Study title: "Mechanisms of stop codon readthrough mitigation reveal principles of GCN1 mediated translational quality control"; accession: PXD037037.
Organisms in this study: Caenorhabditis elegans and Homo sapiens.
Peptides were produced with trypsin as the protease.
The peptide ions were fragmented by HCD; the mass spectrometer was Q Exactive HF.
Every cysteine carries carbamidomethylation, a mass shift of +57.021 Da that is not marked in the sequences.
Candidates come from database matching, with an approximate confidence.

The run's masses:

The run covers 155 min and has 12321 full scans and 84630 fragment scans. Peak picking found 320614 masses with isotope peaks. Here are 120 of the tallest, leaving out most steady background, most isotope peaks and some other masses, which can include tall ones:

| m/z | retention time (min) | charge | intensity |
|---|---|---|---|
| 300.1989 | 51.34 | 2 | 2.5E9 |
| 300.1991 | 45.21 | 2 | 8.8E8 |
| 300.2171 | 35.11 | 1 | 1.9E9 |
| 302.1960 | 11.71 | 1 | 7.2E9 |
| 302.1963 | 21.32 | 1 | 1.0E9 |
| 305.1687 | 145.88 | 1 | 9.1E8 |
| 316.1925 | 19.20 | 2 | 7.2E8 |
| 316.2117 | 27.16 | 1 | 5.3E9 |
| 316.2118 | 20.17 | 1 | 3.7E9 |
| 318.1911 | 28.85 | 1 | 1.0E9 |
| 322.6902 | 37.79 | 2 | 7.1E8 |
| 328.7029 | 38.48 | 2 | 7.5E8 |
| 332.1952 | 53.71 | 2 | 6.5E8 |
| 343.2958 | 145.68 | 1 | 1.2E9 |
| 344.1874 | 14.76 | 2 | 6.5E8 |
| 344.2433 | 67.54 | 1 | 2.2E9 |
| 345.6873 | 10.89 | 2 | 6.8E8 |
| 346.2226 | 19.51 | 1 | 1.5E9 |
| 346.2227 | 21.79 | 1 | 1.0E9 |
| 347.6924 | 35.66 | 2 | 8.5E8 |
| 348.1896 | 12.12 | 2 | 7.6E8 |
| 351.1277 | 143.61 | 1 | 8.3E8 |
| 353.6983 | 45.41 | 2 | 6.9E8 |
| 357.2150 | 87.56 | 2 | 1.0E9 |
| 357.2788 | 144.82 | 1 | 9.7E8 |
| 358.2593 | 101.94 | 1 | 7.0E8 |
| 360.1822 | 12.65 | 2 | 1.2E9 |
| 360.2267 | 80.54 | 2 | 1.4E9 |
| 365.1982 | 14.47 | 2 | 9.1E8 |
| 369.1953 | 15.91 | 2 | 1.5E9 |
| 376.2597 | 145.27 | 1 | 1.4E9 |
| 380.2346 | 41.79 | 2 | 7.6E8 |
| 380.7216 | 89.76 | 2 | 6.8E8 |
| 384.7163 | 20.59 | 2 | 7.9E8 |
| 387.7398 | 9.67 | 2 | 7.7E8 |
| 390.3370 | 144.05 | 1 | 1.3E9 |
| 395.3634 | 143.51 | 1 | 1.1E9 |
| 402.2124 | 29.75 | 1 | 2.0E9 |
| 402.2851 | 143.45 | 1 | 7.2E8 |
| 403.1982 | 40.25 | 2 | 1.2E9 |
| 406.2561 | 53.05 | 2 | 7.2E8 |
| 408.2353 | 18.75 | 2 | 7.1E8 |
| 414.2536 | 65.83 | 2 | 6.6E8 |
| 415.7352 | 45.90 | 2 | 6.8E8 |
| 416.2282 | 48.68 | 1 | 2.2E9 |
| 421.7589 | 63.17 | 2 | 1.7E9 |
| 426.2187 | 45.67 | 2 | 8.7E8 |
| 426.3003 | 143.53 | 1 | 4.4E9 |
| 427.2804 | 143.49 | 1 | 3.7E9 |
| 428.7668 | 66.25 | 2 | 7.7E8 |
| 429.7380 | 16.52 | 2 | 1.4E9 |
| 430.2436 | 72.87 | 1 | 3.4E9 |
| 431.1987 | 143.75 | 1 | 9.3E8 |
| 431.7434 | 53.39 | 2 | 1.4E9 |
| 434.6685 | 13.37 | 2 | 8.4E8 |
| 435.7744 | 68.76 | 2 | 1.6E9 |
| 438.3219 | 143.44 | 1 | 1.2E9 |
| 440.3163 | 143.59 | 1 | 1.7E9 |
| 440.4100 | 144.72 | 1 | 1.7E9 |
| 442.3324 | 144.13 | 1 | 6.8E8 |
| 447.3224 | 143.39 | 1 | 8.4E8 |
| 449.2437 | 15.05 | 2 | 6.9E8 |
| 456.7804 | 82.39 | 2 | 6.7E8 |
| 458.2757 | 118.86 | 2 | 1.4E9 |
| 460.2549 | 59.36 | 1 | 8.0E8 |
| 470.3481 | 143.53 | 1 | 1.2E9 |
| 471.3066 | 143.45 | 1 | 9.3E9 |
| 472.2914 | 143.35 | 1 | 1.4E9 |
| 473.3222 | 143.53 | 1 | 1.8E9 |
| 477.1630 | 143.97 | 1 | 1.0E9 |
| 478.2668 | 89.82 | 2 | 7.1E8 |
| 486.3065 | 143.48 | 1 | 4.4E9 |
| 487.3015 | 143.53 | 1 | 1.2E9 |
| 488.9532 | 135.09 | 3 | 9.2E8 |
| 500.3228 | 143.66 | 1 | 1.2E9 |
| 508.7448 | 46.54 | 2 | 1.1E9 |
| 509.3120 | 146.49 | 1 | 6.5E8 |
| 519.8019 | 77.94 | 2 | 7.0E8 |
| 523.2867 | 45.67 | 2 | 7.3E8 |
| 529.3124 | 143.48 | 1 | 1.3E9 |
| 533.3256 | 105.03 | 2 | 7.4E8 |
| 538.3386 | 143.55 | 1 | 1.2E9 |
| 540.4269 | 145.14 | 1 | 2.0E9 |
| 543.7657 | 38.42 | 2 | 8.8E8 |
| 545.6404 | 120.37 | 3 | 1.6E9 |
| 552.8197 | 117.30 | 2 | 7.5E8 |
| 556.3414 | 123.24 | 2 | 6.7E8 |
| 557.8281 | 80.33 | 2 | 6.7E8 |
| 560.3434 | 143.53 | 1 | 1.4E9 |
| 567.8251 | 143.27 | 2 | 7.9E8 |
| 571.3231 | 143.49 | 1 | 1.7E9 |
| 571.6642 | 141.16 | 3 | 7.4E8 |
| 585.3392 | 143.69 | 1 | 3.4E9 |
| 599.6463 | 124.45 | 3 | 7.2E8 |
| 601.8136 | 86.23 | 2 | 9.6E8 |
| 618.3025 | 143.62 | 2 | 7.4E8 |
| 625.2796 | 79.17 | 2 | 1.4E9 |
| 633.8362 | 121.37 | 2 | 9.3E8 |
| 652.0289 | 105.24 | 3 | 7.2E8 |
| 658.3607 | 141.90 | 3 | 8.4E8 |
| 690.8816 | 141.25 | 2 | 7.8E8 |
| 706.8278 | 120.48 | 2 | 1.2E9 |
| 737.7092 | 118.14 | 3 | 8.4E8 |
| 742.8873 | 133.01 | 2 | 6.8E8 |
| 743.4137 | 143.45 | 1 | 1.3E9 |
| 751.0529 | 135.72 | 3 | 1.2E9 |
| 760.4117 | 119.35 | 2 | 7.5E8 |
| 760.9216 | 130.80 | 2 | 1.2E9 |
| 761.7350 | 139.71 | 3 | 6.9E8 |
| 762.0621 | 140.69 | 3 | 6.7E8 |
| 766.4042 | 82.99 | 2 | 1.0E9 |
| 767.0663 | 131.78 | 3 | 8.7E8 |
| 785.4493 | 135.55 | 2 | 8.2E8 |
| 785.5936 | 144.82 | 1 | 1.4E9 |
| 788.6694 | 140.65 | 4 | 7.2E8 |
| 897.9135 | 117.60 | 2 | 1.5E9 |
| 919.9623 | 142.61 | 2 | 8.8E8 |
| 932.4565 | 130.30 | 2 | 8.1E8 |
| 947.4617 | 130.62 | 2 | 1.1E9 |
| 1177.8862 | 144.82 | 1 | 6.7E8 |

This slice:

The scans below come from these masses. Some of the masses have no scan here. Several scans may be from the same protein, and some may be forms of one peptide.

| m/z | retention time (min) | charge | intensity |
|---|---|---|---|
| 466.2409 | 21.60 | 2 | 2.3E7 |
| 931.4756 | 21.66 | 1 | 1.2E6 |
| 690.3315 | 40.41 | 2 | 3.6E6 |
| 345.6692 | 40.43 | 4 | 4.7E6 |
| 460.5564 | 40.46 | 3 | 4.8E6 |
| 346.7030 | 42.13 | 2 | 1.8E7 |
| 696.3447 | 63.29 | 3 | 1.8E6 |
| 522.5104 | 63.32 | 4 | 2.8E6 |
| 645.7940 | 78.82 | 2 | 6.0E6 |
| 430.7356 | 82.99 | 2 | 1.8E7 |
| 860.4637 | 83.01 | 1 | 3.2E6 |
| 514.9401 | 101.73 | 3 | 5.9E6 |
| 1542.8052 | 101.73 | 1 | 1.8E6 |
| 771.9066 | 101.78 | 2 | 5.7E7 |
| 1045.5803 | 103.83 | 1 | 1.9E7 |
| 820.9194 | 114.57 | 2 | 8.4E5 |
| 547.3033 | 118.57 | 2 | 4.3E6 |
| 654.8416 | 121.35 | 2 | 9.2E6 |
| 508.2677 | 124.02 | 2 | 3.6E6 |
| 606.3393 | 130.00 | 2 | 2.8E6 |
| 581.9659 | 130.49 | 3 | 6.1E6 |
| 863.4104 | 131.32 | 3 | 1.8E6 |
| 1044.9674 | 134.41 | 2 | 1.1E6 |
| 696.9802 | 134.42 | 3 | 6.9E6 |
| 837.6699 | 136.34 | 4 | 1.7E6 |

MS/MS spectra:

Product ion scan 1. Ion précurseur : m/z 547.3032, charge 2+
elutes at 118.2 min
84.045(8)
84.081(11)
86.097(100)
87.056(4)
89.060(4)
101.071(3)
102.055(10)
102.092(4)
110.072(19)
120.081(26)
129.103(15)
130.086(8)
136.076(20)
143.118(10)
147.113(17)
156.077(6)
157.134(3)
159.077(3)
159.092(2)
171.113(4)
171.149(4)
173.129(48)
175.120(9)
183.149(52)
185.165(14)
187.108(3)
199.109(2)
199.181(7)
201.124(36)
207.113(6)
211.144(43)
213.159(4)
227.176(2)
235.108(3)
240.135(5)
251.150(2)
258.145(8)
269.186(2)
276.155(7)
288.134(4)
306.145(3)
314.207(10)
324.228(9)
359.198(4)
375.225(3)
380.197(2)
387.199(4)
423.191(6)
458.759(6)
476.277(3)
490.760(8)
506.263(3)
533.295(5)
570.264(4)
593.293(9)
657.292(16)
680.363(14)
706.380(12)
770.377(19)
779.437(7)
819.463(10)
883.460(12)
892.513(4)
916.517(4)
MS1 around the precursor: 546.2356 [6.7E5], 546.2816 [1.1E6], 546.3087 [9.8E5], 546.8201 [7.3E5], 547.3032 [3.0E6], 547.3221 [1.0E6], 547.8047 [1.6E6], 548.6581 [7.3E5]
Interpretation: LPLISFM[+15.9949]EK (99%)
Protein: S5 DRBM domain-containing protein (sel-1, G5EFG0)
Annotated peaks:
mz,ion
84.045,Imm-E-H2O
84.081,Imm-K-NH3
86.097,Imm-L/I
102.055,Imm-E
120.081,Imm-F
129.103,y1-H2O
130.086,y1-NH3
147.113,y1
183.149,a2
199.181,int LI-CO
207.113,int SF-CO
211.144,b2
227.176,int LI
235.108,int SF
258.145,y2-H2O
276.155,y2
324.228,b3
423.191,y3
458.759,y8-CH4SO^2
490.760,y8^2
506.263,y4-CH4SO
570.264,y4
593.293,y5-CH4SO
657.292,y5
706.380,y6-CH4SO
770.377,y6
819.463,y7-CH4SO
883.460,y7
916.517,y8-CH4SO
Looks chimeric with: SLLVFGTVEK (2+, m/z 546.82): b2 201.124, b3 314.207, y3 375.225, y5 533.295, y6 680.363, y8 892.513

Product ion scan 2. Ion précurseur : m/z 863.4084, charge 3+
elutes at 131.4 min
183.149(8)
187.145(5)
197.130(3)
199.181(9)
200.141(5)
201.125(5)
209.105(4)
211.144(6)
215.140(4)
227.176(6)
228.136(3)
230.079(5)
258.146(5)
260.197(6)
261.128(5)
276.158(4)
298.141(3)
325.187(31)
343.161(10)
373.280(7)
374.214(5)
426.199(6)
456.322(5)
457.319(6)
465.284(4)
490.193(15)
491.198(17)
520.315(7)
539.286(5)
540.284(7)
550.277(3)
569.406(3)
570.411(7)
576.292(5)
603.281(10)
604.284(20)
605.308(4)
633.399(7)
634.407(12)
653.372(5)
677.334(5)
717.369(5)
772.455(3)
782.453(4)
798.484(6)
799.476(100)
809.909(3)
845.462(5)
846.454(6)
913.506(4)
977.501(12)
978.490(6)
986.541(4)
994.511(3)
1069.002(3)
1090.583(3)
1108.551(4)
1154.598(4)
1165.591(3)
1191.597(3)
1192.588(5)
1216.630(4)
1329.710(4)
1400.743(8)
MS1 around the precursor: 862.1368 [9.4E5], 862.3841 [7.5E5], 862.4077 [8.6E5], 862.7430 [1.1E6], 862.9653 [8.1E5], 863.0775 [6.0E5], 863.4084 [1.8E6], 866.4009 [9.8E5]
Interpretation: NQHAVVDYIEHDTLFAN[+0.9840]VEDEK with an M+1 precursor (40%); or NQHAVVDYIEHDTLFANVEDEK with an M+2 precursor (5%)
Protein: Transcriptional regulator ATRX homolog (xnp-1, Q9U7E0), if the peptide is right
Annotated peaks under the best match:
mz,ion
258.146,y2-H2O
276.158,y2
550.277,b5
1069.002,y18^2

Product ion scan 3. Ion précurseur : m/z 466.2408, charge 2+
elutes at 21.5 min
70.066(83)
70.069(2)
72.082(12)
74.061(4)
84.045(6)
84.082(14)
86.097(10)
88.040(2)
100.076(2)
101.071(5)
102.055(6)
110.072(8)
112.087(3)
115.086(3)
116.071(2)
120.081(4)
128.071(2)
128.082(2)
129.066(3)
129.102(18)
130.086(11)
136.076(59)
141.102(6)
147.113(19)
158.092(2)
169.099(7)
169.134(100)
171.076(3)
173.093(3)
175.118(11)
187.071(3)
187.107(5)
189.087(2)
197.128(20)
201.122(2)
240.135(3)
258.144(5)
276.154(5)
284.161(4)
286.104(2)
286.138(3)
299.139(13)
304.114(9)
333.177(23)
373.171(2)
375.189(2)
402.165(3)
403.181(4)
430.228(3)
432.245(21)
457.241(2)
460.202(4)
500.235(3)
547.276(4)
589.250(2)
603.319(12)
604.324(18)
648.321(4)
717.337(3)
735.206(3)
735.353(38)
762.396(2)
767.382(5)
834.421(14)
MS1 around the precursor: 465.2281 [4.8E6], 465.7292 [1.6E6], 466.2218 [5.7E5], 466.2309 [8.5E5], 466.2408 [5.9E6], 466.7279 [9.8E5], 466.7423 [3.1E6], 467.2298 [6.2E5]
Interpretation: PVSTDVGEK (99%)
Protein: Cell division control protein 42 homolog (cdc-42, Q05062)
Annotated peaks:
mz,ion
70.066,Imm-P
72.082,Imm-V
74.061,Imm-T
84.045,Imm-E-H2O
84.082,Imm-K-NH3
88.040,Imm-D
102.055,Imm-E
129.102,y1-H2O
130.086,y1-NH3
147.113,y1
169.134,a2
171.076,int ST-H2O
187.071,int GE
187.107,int VS
189.087,int ST
197.128,b2
258.144,y2-H2O
276.154,y2
284.161,b3
286.104,int STD-H2O
286.138,int VGE
304.114,int STD
333.177,y3
373.171,int TDVG
403.181,int VSTD
432.245,y4
500.235,b5
547.276,y5
648.321,y6
717.337,y7-H2O
735.353,y7
834.421,y8

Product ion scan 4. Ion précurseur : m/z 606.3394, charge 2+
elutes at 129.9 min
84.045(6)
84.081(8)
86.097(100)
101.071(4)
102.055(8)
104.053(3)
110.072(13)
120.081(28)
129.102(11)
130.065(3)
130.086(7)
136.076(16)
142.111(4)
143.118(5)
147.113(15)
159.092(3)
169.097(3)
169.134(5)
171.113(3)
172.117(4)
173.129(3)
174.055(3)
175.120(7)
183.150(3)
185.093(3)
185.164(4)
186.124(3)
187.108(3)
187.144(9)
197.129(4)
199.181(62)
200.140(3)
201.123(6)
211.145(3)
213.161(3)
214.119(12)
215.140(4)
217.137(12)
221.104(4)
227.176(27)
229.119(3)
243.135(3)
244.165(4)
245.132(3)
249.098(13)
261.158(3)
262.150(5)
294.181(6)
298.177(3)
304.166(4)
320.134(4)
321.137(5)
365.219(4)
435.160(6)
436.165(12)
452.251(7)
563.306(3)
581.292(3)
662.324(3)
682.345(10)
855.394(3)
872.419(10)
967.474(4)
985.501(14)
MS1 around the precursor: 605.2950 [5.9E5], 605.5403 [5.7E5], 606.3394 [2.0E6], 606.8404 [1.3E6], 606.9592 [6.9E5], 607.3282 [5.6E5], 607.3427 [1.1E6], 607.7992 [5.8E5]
Interpretation: not identified

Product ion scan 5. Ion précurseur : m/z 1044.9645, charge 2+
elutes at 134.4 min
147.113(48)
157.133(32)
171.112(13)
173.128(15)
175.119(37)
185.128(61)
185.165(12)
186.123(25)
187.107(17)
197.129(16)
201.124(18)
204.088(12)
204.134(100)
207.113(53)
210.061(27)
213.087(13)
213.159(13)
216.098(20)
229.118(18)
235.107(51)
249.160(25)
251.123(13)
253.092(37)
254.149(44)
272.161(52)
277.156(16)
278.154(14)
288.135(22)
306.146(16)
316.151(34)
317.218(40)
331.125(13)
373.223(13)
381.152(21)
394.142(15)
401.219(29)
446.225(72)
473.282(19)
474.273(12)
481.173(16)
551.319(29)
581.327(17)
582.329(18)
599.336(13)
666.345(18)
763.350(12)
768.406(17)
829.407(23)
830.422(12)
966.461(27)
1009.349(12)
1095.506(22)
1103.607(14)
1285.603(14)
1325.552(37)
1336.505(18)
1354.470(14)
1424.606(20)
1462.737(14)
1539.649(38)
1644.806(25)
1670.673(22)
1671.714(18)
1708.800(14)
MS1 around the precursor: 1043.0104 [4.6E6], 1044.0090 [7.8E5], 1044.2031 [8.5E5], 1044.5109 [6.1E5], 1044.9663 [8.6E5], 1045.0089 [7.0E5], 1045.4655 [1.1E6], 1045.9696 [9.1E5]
Interpretation: LASFMDVDDEHYDSFIGK (99%)
Protein: Eukaryotic translation initiation factor 3 subunit L (eif-3.L, Q95QW0)
Annotated peaks:
mz,ion
147.113,y1
157.133,a2
171.112,int IG
185.128,b2
186.123,y2-H2O
187.107,y2-NH3
204.134,y2
207.113,int SF-CO
235.107,int SF
254.149,b3-H2O
272.161,b3
288.135,int ASF-H2O
306.146,int ASF
317.218,y3
394.142,int FMD
401.219,b4-H2O
481.173,int SFMD
551.319,y5
666.345,y6
829.407,y7
966.461,y8
1095.506,y9
1325.552,y11
1539.649,y13
1670.673,y14

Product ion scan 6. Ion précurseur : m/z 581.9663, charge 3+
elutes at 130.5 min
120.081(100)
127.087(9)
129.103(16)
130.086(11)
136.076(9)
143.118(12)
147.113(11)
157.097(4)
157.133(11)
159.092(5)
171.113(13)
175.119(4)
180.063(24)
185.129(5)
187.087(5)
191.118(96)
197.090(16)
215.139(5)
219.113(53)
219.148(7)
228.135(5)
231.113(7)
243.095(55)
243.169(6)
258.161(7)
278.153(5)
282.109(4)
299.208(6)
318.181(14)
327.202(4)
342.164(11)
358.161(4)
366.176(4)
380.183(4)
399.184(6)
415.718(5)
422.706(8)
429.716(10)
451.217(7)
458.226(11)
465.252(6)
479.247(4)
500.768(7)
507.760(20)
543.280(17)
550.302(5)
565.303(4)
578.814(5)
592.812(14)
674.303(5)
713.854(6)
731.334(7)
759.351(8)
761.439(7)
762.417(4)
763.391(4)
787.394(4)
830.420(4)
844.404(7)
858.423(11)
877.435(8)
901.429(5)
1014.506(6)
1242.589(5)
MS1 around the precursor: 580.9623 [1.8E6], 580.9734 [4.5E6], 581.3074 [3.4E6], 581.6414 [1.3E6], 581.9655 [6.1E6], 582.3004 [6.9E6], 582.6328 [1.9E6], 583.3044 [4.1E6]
Interpretation: SSPSAQAVLGAMYM[+15.9949]KGK with an M+2 precursor (35%); or SSPSAQAVLGAM[+15.9949]YMKGK with an M+2 precursor (20%)
Protein: S5 DRBM domain-containing protein (sel-1, G5EFG0), if the peptide is right
Annotated peaks under the best match:
mz,ion
129.103,y1-H2O
130.086,y1-NH3
136.076,Imm-Y
147.113,y1
422.706,y7^2
451.217,y8^2
507.760,y9^2
592.812,y11^2
844.404,y7
901.429,y8
1014.506,y9

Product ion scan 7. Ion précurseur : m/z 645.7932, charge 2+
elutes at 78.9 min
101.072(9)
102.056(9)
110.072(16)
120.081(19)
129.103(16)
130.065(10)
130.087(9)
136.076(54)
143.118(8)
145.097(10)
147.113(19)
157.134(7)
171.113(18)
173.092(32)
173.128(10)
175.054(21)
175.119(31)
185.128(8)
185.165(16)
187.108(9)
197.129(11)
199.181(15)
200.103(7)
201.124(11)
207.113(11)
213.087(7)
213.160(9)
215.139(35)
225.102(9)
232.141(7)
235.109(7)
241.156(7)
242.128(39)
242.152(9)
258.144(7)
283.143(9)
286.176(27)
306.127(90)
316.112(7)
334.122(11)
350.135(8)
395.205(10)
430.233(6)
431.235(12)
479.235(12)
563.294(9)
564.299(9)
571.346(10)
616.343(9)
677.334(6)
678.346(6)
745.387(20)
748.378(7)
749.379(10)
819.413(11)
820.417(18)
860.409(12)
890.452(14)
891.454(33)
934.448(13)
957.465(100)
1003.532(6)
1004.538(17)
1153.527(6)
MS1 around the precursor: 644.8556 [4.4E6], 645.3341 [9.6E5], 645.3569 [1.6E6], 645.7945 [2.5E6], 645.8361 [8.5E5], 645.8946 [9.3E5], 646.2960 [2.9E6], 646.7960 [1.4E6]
Interpretation: M[+15.9949]WPDENVVER (99%)
Protein: Eukaryotic translation initiation factor 3 subunit L (eif-3.L, Q95QW0)
Annotated peaks:
mz,ion
102.056,Imm-E
175.119,y1
306.127,a2
316.112,b2-H2O
334.122,b2
479.235,y8^2
616.343,y5
745.387,y6
860.409,y7
957.465,y8
Looks chimeric with: TAIIAAANPAYGR (2+, m/z 644.86): b2 173.092, y2 232.141, b3 286.176, y3 395.205, y5 563.294, y6 677.334, y7 748.378, y8 819.413, y9 890.452, y10 1003.532

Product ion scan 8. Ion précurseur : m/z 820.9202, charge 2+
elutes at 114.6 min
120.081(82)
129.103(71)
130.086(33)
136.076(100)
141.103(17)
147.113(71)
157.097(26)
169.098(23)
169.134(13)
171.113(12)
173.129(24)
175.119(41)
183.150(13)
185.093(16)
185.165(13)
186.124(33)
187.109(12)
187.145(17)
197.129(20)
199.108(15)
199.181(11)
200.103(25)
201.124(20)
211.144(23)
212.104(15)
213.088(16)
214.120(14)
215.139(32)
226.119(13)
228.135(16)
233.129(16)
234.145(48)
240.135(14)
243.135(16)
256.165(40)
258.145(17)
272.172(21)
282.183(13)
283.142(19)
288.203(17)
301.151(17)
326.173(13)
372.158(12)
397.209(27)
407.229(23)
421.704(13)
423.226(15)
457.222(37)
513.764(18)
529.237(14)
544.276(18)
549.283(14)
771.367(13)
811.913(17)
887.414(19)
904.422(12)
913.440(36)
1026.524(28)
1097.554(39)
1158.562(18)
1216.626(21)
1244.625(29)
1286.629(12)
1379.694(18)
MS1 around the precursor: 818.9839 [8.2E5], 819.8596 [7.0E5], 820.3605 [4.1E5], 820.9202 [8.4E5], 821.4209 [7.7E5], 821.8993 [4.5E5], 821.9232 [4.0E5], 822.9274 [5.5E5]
Interpretation: ERQDLEAALAFYSK (98%)
Protein: Multifunctional fusion protein (alh-6, G5EC31)
Annotated peaks:
mz,ion
120.081,Imm-F
129.103,y1-H2O
130.086,y1-NH3
136.076,Imm-Y
147.113,y1
215.139,int LE-CO
234.145,y2
243.135,int LE
256.165,int AAL
397.209,y3
421.704,b7^2
457.222,b8^2
513.764,b9^2
529.237,b4
544.276,y4
549.283,b10^2
771.367,b6
811.913,precursor-H2O^2
913.440,b8
1026.524,b9
1097.554,b10
1216.626,a11
1244.625,b11

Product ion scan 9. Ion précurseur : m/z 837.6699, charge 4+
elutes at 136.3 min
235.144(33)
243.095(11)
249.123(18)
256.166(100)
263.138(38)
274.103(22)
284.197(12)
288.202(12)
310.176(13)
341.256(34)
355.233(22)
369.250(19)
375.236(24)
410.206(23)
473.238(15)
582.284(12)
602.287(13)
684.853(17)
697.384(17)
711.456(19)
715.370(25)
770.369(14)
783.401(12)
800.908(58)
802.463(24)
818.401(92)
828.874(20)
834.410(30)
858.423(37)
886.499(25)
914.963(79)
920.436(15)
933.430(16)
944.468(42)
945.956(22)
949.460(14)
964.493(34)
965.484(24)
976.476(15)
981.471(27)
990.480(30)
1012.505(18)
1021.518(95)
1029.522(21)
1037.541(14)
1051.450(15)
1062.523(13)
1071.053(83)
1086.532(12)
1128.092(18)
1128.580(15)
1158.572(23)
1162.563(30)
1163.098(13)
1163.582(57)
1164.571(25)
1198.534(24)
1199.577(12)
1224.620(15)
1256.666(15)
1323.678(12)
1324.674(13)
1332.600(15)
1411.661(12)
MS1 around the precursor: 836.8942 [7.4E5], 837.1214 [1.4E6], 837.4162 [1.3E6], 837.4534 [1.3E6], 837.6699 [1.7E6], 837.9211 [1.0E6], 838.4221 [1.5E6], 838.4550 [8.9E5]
Interpretation: LRLTDETDPTIHM[+15.9949]QPGSAPLESNLLEYYK (90%)
Protein: S5 DRBM domain-containing protein (sel-1, G5EFG0)
Annotated peaks:
mz,ion
310.176,y2
473.238,y3
602.287,y4
684.853,y11^2
715.370,y5
770.369,b13^2
783.401,y14-H2O^2
834.410,b14^2
944.468,b8
945.956,b17-H2O^2
981.471,b18-H2O^2
990.480,b18^2
1012.505,y8-NH3
1029.522,y8
1086.532,b20-H2O^2
1158.572,y9

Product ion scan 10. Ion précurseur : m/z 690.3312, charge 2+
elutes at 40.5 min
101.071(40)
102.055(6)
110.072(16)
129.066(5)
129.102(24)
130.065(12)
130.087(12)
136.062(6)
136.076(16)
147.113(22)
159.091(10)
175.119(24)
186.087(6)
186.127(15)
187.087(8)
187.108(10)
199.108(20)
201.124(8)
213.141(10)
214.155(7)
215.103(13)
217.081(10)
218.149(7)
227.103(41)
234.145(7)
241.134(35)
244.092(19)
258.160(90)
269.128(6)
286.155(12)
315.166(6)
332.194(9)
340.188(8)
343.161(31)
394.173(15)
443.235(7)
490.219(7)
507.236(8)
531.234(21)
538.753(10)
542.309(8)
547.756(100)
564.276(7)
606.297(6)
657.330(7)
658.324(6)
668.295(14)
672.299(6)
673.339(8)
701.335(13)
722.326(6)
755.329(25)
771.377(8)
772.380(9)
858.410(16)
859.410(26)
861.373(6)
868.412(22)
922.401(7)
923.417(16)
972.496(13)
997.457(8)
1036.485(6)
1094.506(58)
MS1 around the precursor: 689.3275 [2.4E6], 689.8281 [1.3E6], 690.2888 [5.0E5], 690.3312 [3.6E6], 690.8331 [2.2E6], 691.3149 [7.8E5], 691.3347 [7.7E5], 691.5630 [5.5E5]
Interpretation: WVPEISHHCSK (99%)
Protein: Cell division control protein 42 homolog (cdc-42, Q05062)
Annotated peaks:
mz,ion
102.055,Imm-E
110.072,Imm-H
129.102,y1-H2O
130.087,y1-NH3
147.113,y1
159.091,Imm-W
199.108,int PE-CO
201.124,int IS
227.103,int PE
234.145,y2
258.160,a2
286.155,b2
340.188,int PEI
394.173,y3
490.219,y8-H2O^2
531.234,y4
538.753,y9-H2O^2
547.756,y9^2
564.276,int PEISH
668.295,y5
701.335,int PEISHH
755.329,y6
868.412,y7
997.457,y8
1094.506,y9

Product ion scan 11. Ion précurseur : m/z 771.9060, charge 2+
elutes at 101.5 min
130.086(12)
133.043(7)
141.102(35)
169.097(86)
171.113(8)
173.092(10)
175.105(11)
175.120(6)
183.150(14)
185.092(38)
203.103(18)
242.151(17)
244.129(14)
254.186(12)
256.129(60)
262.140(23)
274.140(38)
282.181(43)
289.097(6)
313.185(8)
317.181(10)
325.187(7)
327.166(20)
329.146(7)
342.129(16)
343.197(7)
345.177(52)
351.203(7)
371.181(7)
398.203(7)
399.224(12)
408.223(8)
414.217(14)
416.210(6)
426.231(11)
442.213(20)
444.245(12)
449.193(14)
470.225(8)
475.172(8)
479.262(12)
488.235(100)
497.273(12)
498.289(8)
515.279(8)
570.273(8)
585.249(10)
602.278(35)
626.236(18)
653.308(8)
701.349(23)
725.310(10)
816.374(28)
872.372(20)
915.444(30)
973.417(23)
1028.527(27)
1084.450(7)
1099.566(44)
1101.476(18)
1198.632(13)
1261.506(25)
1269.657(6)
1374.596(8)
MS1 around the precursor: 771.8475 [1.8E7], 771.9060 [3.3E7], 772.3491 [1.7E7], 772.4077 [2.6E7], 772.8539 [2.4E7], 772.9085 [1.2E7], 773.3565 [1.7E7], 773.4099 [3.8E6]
Interpretation: TTAAVALVDVNPEDK (99%)
Protein: Large ribosomal subunit protein eL8 (rpl-7A, Q966C6)
Annotated peaks:
mz,ion
130.086,y1-NH3
171.113,int AV
173.092,int TA
175.105,a2
185.092,b2-H2O
203.103,b2
242.151,int AAV
244.129,y2-H2O
256.129,b3-H2O
262.140,y2
274.140,b3
313.185,int AAVA
317.181,a4
327.166,b4-H2O
329.146,int DVN
342.129,int PED
343.197,int TAAV
345.177,b4
399.224,int ALVD
426.231,b5-H2O
444.245,b5
470.225,y4-H2O
488.235,y4
497.273,b6-H2O
515.279,b6
585.249,y5-NH3
602.278,y5
701.349,y6
816.374,y7
915.444,y8
1028.527,y9
1099.566,y10
1198.632,y11

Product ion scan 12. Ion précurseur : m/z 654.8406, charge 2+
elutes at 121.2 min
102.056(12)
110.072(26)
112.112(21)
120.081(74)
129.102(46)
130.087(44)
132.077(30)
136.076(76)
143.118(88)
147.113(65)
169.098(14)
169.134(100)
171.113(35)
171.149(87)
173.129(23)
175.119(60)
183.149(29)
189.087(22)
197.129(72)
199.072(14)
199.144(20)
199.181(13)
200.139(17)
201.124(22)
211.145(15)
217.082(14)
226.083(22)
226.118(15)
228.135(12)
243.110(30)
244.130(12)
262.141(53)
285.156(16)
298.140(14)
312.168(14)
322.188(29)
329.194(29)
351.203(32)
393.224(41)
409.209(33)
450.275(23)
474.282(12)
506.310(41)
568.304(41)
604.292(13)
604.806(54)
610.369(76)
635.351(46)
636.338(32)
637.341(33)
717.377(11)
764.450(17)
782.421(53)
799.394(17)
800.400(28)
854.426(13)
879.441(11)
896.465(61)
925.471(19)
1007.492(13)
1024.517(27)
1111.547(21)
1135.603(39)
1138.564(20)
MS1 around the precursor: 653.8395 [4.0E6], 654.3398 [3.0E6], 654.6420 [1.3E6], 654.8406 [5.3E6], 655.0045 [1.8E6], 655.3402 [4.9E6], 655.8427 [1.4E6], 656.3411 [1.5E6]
Interpretation: GLNQNFELAFR (99%)
Protein: S5 DRBM domain-containing protein (sel-1, G5EFG0)
Annotated peaks:
mz,ion
102.056,Imm-E
120.081,Imm-F
143.118,a2
171.113,b2
175.119,y1
285.156,b3
322.188,y2
393.224,y3
506.310,y4
635.351,y5
782.421,y6
879.441,y7-NH3
896.465,y7
1007.492,y8-NH3
1024.517,y8
1138.564,y9

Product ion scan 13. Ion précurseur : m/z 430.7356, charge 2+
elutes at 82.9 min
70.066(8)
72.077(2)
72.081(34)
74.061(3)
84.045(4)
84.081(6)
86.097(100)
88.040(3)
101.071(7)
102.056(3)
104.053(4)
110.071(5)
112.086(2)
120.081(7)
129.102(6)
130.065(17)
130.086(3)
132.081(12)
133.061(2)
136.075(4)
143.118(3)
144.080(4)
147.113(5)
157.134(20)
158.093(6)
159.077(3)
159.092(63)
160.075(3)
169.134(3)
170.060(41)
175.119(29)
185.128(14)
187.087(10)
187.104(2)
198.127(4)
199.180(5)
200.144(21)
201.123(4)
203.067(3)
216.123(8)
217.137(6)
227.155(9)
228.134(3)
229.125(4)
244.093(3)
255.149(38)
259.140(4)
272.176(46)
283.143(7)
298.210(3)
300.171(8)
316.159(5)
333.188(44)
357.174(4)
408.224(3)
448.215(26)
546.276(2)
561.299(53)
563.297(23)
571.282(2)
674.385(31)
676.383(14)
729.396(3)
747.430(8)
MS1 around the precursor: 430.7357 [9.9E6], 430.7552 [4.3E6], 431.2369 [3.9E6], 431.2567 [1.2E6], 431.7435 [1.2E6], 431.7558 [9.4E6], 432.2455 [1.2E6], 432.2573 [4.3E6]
Interpretation: WLVESAR (90%)
Protein: Solute carrier family 22 member 10 (SLC22A10, Q63ZE4, Homo sapiens)
Annotated peaks:
mz,ion
72.081,Imm-V
84.045,Imm-E-H2O
86.097,Imm-L/I
102.056,Imm-E
112.086,Imm-R-NH3
158.093,y1-NH3
159.077,int SA
159.092,Imm-W
175.119,y1
272.176,a2
300.171,b2
316.159,y3-NH3
333.188,y3
561.299,y5
674.385,y6

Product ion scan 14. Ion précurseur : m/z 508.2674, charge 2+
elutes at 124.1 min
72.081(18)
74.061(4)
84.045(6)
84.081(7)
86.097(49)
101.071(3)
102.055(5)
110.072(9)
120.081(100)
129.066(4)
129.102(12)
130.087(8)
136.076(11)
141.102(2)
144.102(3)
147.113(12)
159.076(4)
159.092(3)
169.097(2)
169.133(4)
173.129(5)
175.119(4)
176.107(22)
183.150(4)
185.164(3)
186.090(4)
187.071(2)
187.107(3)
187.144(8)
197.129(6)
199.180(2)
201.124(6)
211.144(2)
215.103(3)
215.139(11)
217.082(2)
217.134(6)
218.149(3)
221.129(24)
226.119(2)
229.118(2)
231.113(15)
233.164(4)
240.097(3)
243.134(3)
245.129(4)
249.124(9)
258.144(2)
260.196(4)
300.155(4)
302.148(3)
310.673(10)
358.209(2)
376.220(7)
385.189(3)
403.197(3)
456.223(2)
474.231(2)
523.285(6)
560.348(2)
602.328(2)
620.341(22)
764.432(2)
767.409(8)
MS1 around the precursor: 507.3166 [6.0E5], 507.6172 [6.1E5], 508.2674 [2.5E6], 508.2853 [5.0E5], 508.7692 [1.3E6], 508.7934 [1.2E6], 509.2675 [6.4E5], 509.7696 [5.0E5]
Interpretation: FTFPFGTAK (99%)
Protein: MSP domain-containing protein (CELE_R05F9.9, Q21745)
Annotated peaks:
mz,ion
74.061,Imm-T
84.081,Imm-K-NH3
120.081,Imm-F
129.102,y1-H2O
130.087,y1-NH3
147.113,y1
159.076,int GT
201.124,y2-NH3
217.134,int FP-CO
218.149,y2
221.129,a2
231.113,b2-H2O
245.129,int FP
249.124,b2
302.148,int PFG
310.673,y6^2
358.209,y4-H2O
376.220,y4
403.197,int PFGT
523.285,y5
602.328,y6-H2O
620.341,y6
767.409,y7

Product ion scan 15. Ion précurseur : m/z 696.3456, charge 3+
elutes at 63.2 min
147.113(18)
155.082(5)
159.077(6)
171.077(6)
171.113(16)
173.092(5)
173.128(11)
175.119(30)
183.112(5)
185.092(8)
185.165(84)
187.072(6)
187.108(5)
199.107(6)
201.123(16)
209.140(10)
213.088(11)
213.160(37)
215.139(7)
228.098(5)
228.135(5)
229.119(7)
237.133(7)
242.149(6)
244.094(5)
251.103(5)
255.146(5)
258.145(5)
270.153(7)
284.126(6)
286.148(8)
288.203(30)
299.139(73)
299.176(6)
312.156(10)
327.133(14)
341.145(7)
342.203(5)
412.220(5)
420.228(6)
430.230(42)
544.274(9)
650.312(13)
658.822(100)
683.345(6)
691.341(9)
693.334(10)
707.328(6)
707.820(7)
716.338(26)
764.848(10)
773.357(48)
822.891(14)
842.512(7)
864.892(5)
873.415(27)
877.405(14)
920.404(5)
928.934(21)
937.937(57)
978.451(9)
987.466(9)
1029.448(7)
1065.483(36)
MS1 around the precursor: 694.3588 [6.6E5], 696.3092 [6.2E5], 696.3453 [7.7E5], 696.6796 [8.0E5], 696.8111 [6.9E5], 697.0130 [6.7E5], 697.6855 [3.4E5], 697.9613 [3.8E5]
Interpretation: LVETVNN[+0.9840]NFSERHEEIR (95%)
Protein: Large ribosomal subunit protein eL8 (rpl-7A, Q966C6)
Annotated peaks:
mz,ion
173.128,int TV-CO
175.119,y1
183.112,int TV-H2O
185.165,a2
201.123,int TV
213.160,b2
229.119,int VE
288.203,y2
342.203,b3
420.228,y6^2
650.312,y10-NH3^2
658.822,y10^2
683.345,y5
707.328,y11-H2O^2
707.820,y11-NH3^2
716.338,y11^2
764.848,y12-NH3^2
773.357,y12^2
822.891,y13^2
873.415,y14^2
928.934,y15-H2O^2
937.937,y15^2
987.466,y16^2

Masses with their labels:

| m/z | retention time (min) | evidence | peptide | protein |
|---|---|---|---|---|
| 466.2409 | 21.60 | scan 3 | PVSTDVGEK | cdc-42 |
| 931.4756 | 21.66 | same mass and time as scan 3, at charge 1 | PVSTDVGEK | cdc-42 |
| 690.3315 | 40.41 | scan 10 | WVPEISHHCSK | cdc-42 |
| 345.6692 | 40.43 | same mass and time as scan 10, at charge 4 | WVPEISHHCSK | cdc-42 |
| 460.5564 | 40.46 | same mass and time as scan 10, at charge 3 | WVPEISHHCSK | cdc-42 |
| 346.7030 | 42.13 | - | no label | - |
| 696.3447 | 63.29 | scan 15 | LVETVNN[+0.9840]NFSERHEEIR | rpl-7A |
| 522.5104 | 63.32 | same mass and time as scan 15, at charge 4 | LVETVNN[+0.9840]NFSERHEEIR | rpl-7A |
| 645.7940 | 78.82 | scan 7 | M[+15.9949]WPDENVVER | eif-3.L |
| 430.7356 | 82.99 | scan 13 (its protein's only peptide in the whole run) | WLVESAR | SLC22A10 (rests on one peptide) |
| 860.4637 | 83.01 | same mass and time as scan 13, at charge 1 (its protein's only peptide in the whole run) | WLVESAR | SLC22A10 (rests on one peptide) |
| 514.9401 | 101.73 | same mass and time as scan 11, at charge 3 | TTAAVALVDVNPEDK | rpl-7A |
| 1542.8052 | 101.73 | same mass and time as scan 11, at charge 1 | TTAAVALVDVNPEDK | rpl-7A |
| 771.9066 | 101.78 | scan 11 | TTAAVALVDVNPEDK | rpl-7A |
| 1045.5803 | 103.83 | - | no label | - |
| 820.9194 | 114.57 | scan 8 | ERQDLEAALAFYSK | alh-6 |
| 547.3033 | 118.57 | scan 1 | LPLISFM[+15.9949]EK | sel-1 |
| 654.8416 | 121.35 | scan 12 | GLNQNFELAFR | sel-1 |
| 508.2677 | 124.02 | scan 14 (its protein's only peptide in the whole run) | FTFPFGTAK | MSP domain-containing protein (Q21745) (rests on one peptide) |
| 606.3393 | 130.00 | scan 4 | no label | - |
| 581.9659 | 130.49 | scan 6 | SSPSAQAVLGAMYM[+15.9949]KGK with an M+2 precursor (only a guess) | sel-1, if the peptide is right |
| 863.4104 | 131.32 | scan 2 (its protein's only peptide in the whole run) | NQHAVVDYIEHDTLFAN[+0.9840]VEDEK with an M+1 precursor (only a guess) | xnp-1, if the peptide is right (rests on one peptide) |
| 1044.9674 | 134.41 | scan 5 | LASFMDVDDEHYDSFIGK | eif-3.L |
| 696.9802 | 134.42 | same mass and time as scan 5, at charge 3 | LASFMDVDDEHYDSFIGK | eif-3.L |
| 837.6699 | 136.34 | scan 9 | LRLTDETDPTIHM[+15.9949]QPGSAPLESNLLEYYK | sel-1 |

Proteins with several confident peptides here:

- Scans 1, 9 and 12: 3 peptides of S5 DRBM domain-containing protein (sel-1, G5EFG0). These scans cover residues 253-281, 305-315 and 647-655 of its 685 residues. Scan 6 may belong here too.
- Scans 3 and 10: 2 peptides of Cell division control protein 42 homolog (cdc-42, Q05062). These scans cover residues 97-107 and 136-144 of its 191 residues.
- Scans 5 and 7: 2 peptides of Eukaryotic translation initiation factor 3 subunit L (eif-3.L, Q95QW0). These scans cover residues 75-84 and 445-462 of its 537 residues.
- Scans 11 and 15: 2 peptides of Large ribosomal subunit protein eL8 (rpl-7A, Q966C6). These scans cover residues 199-213 and 219-235 of its 265 residues.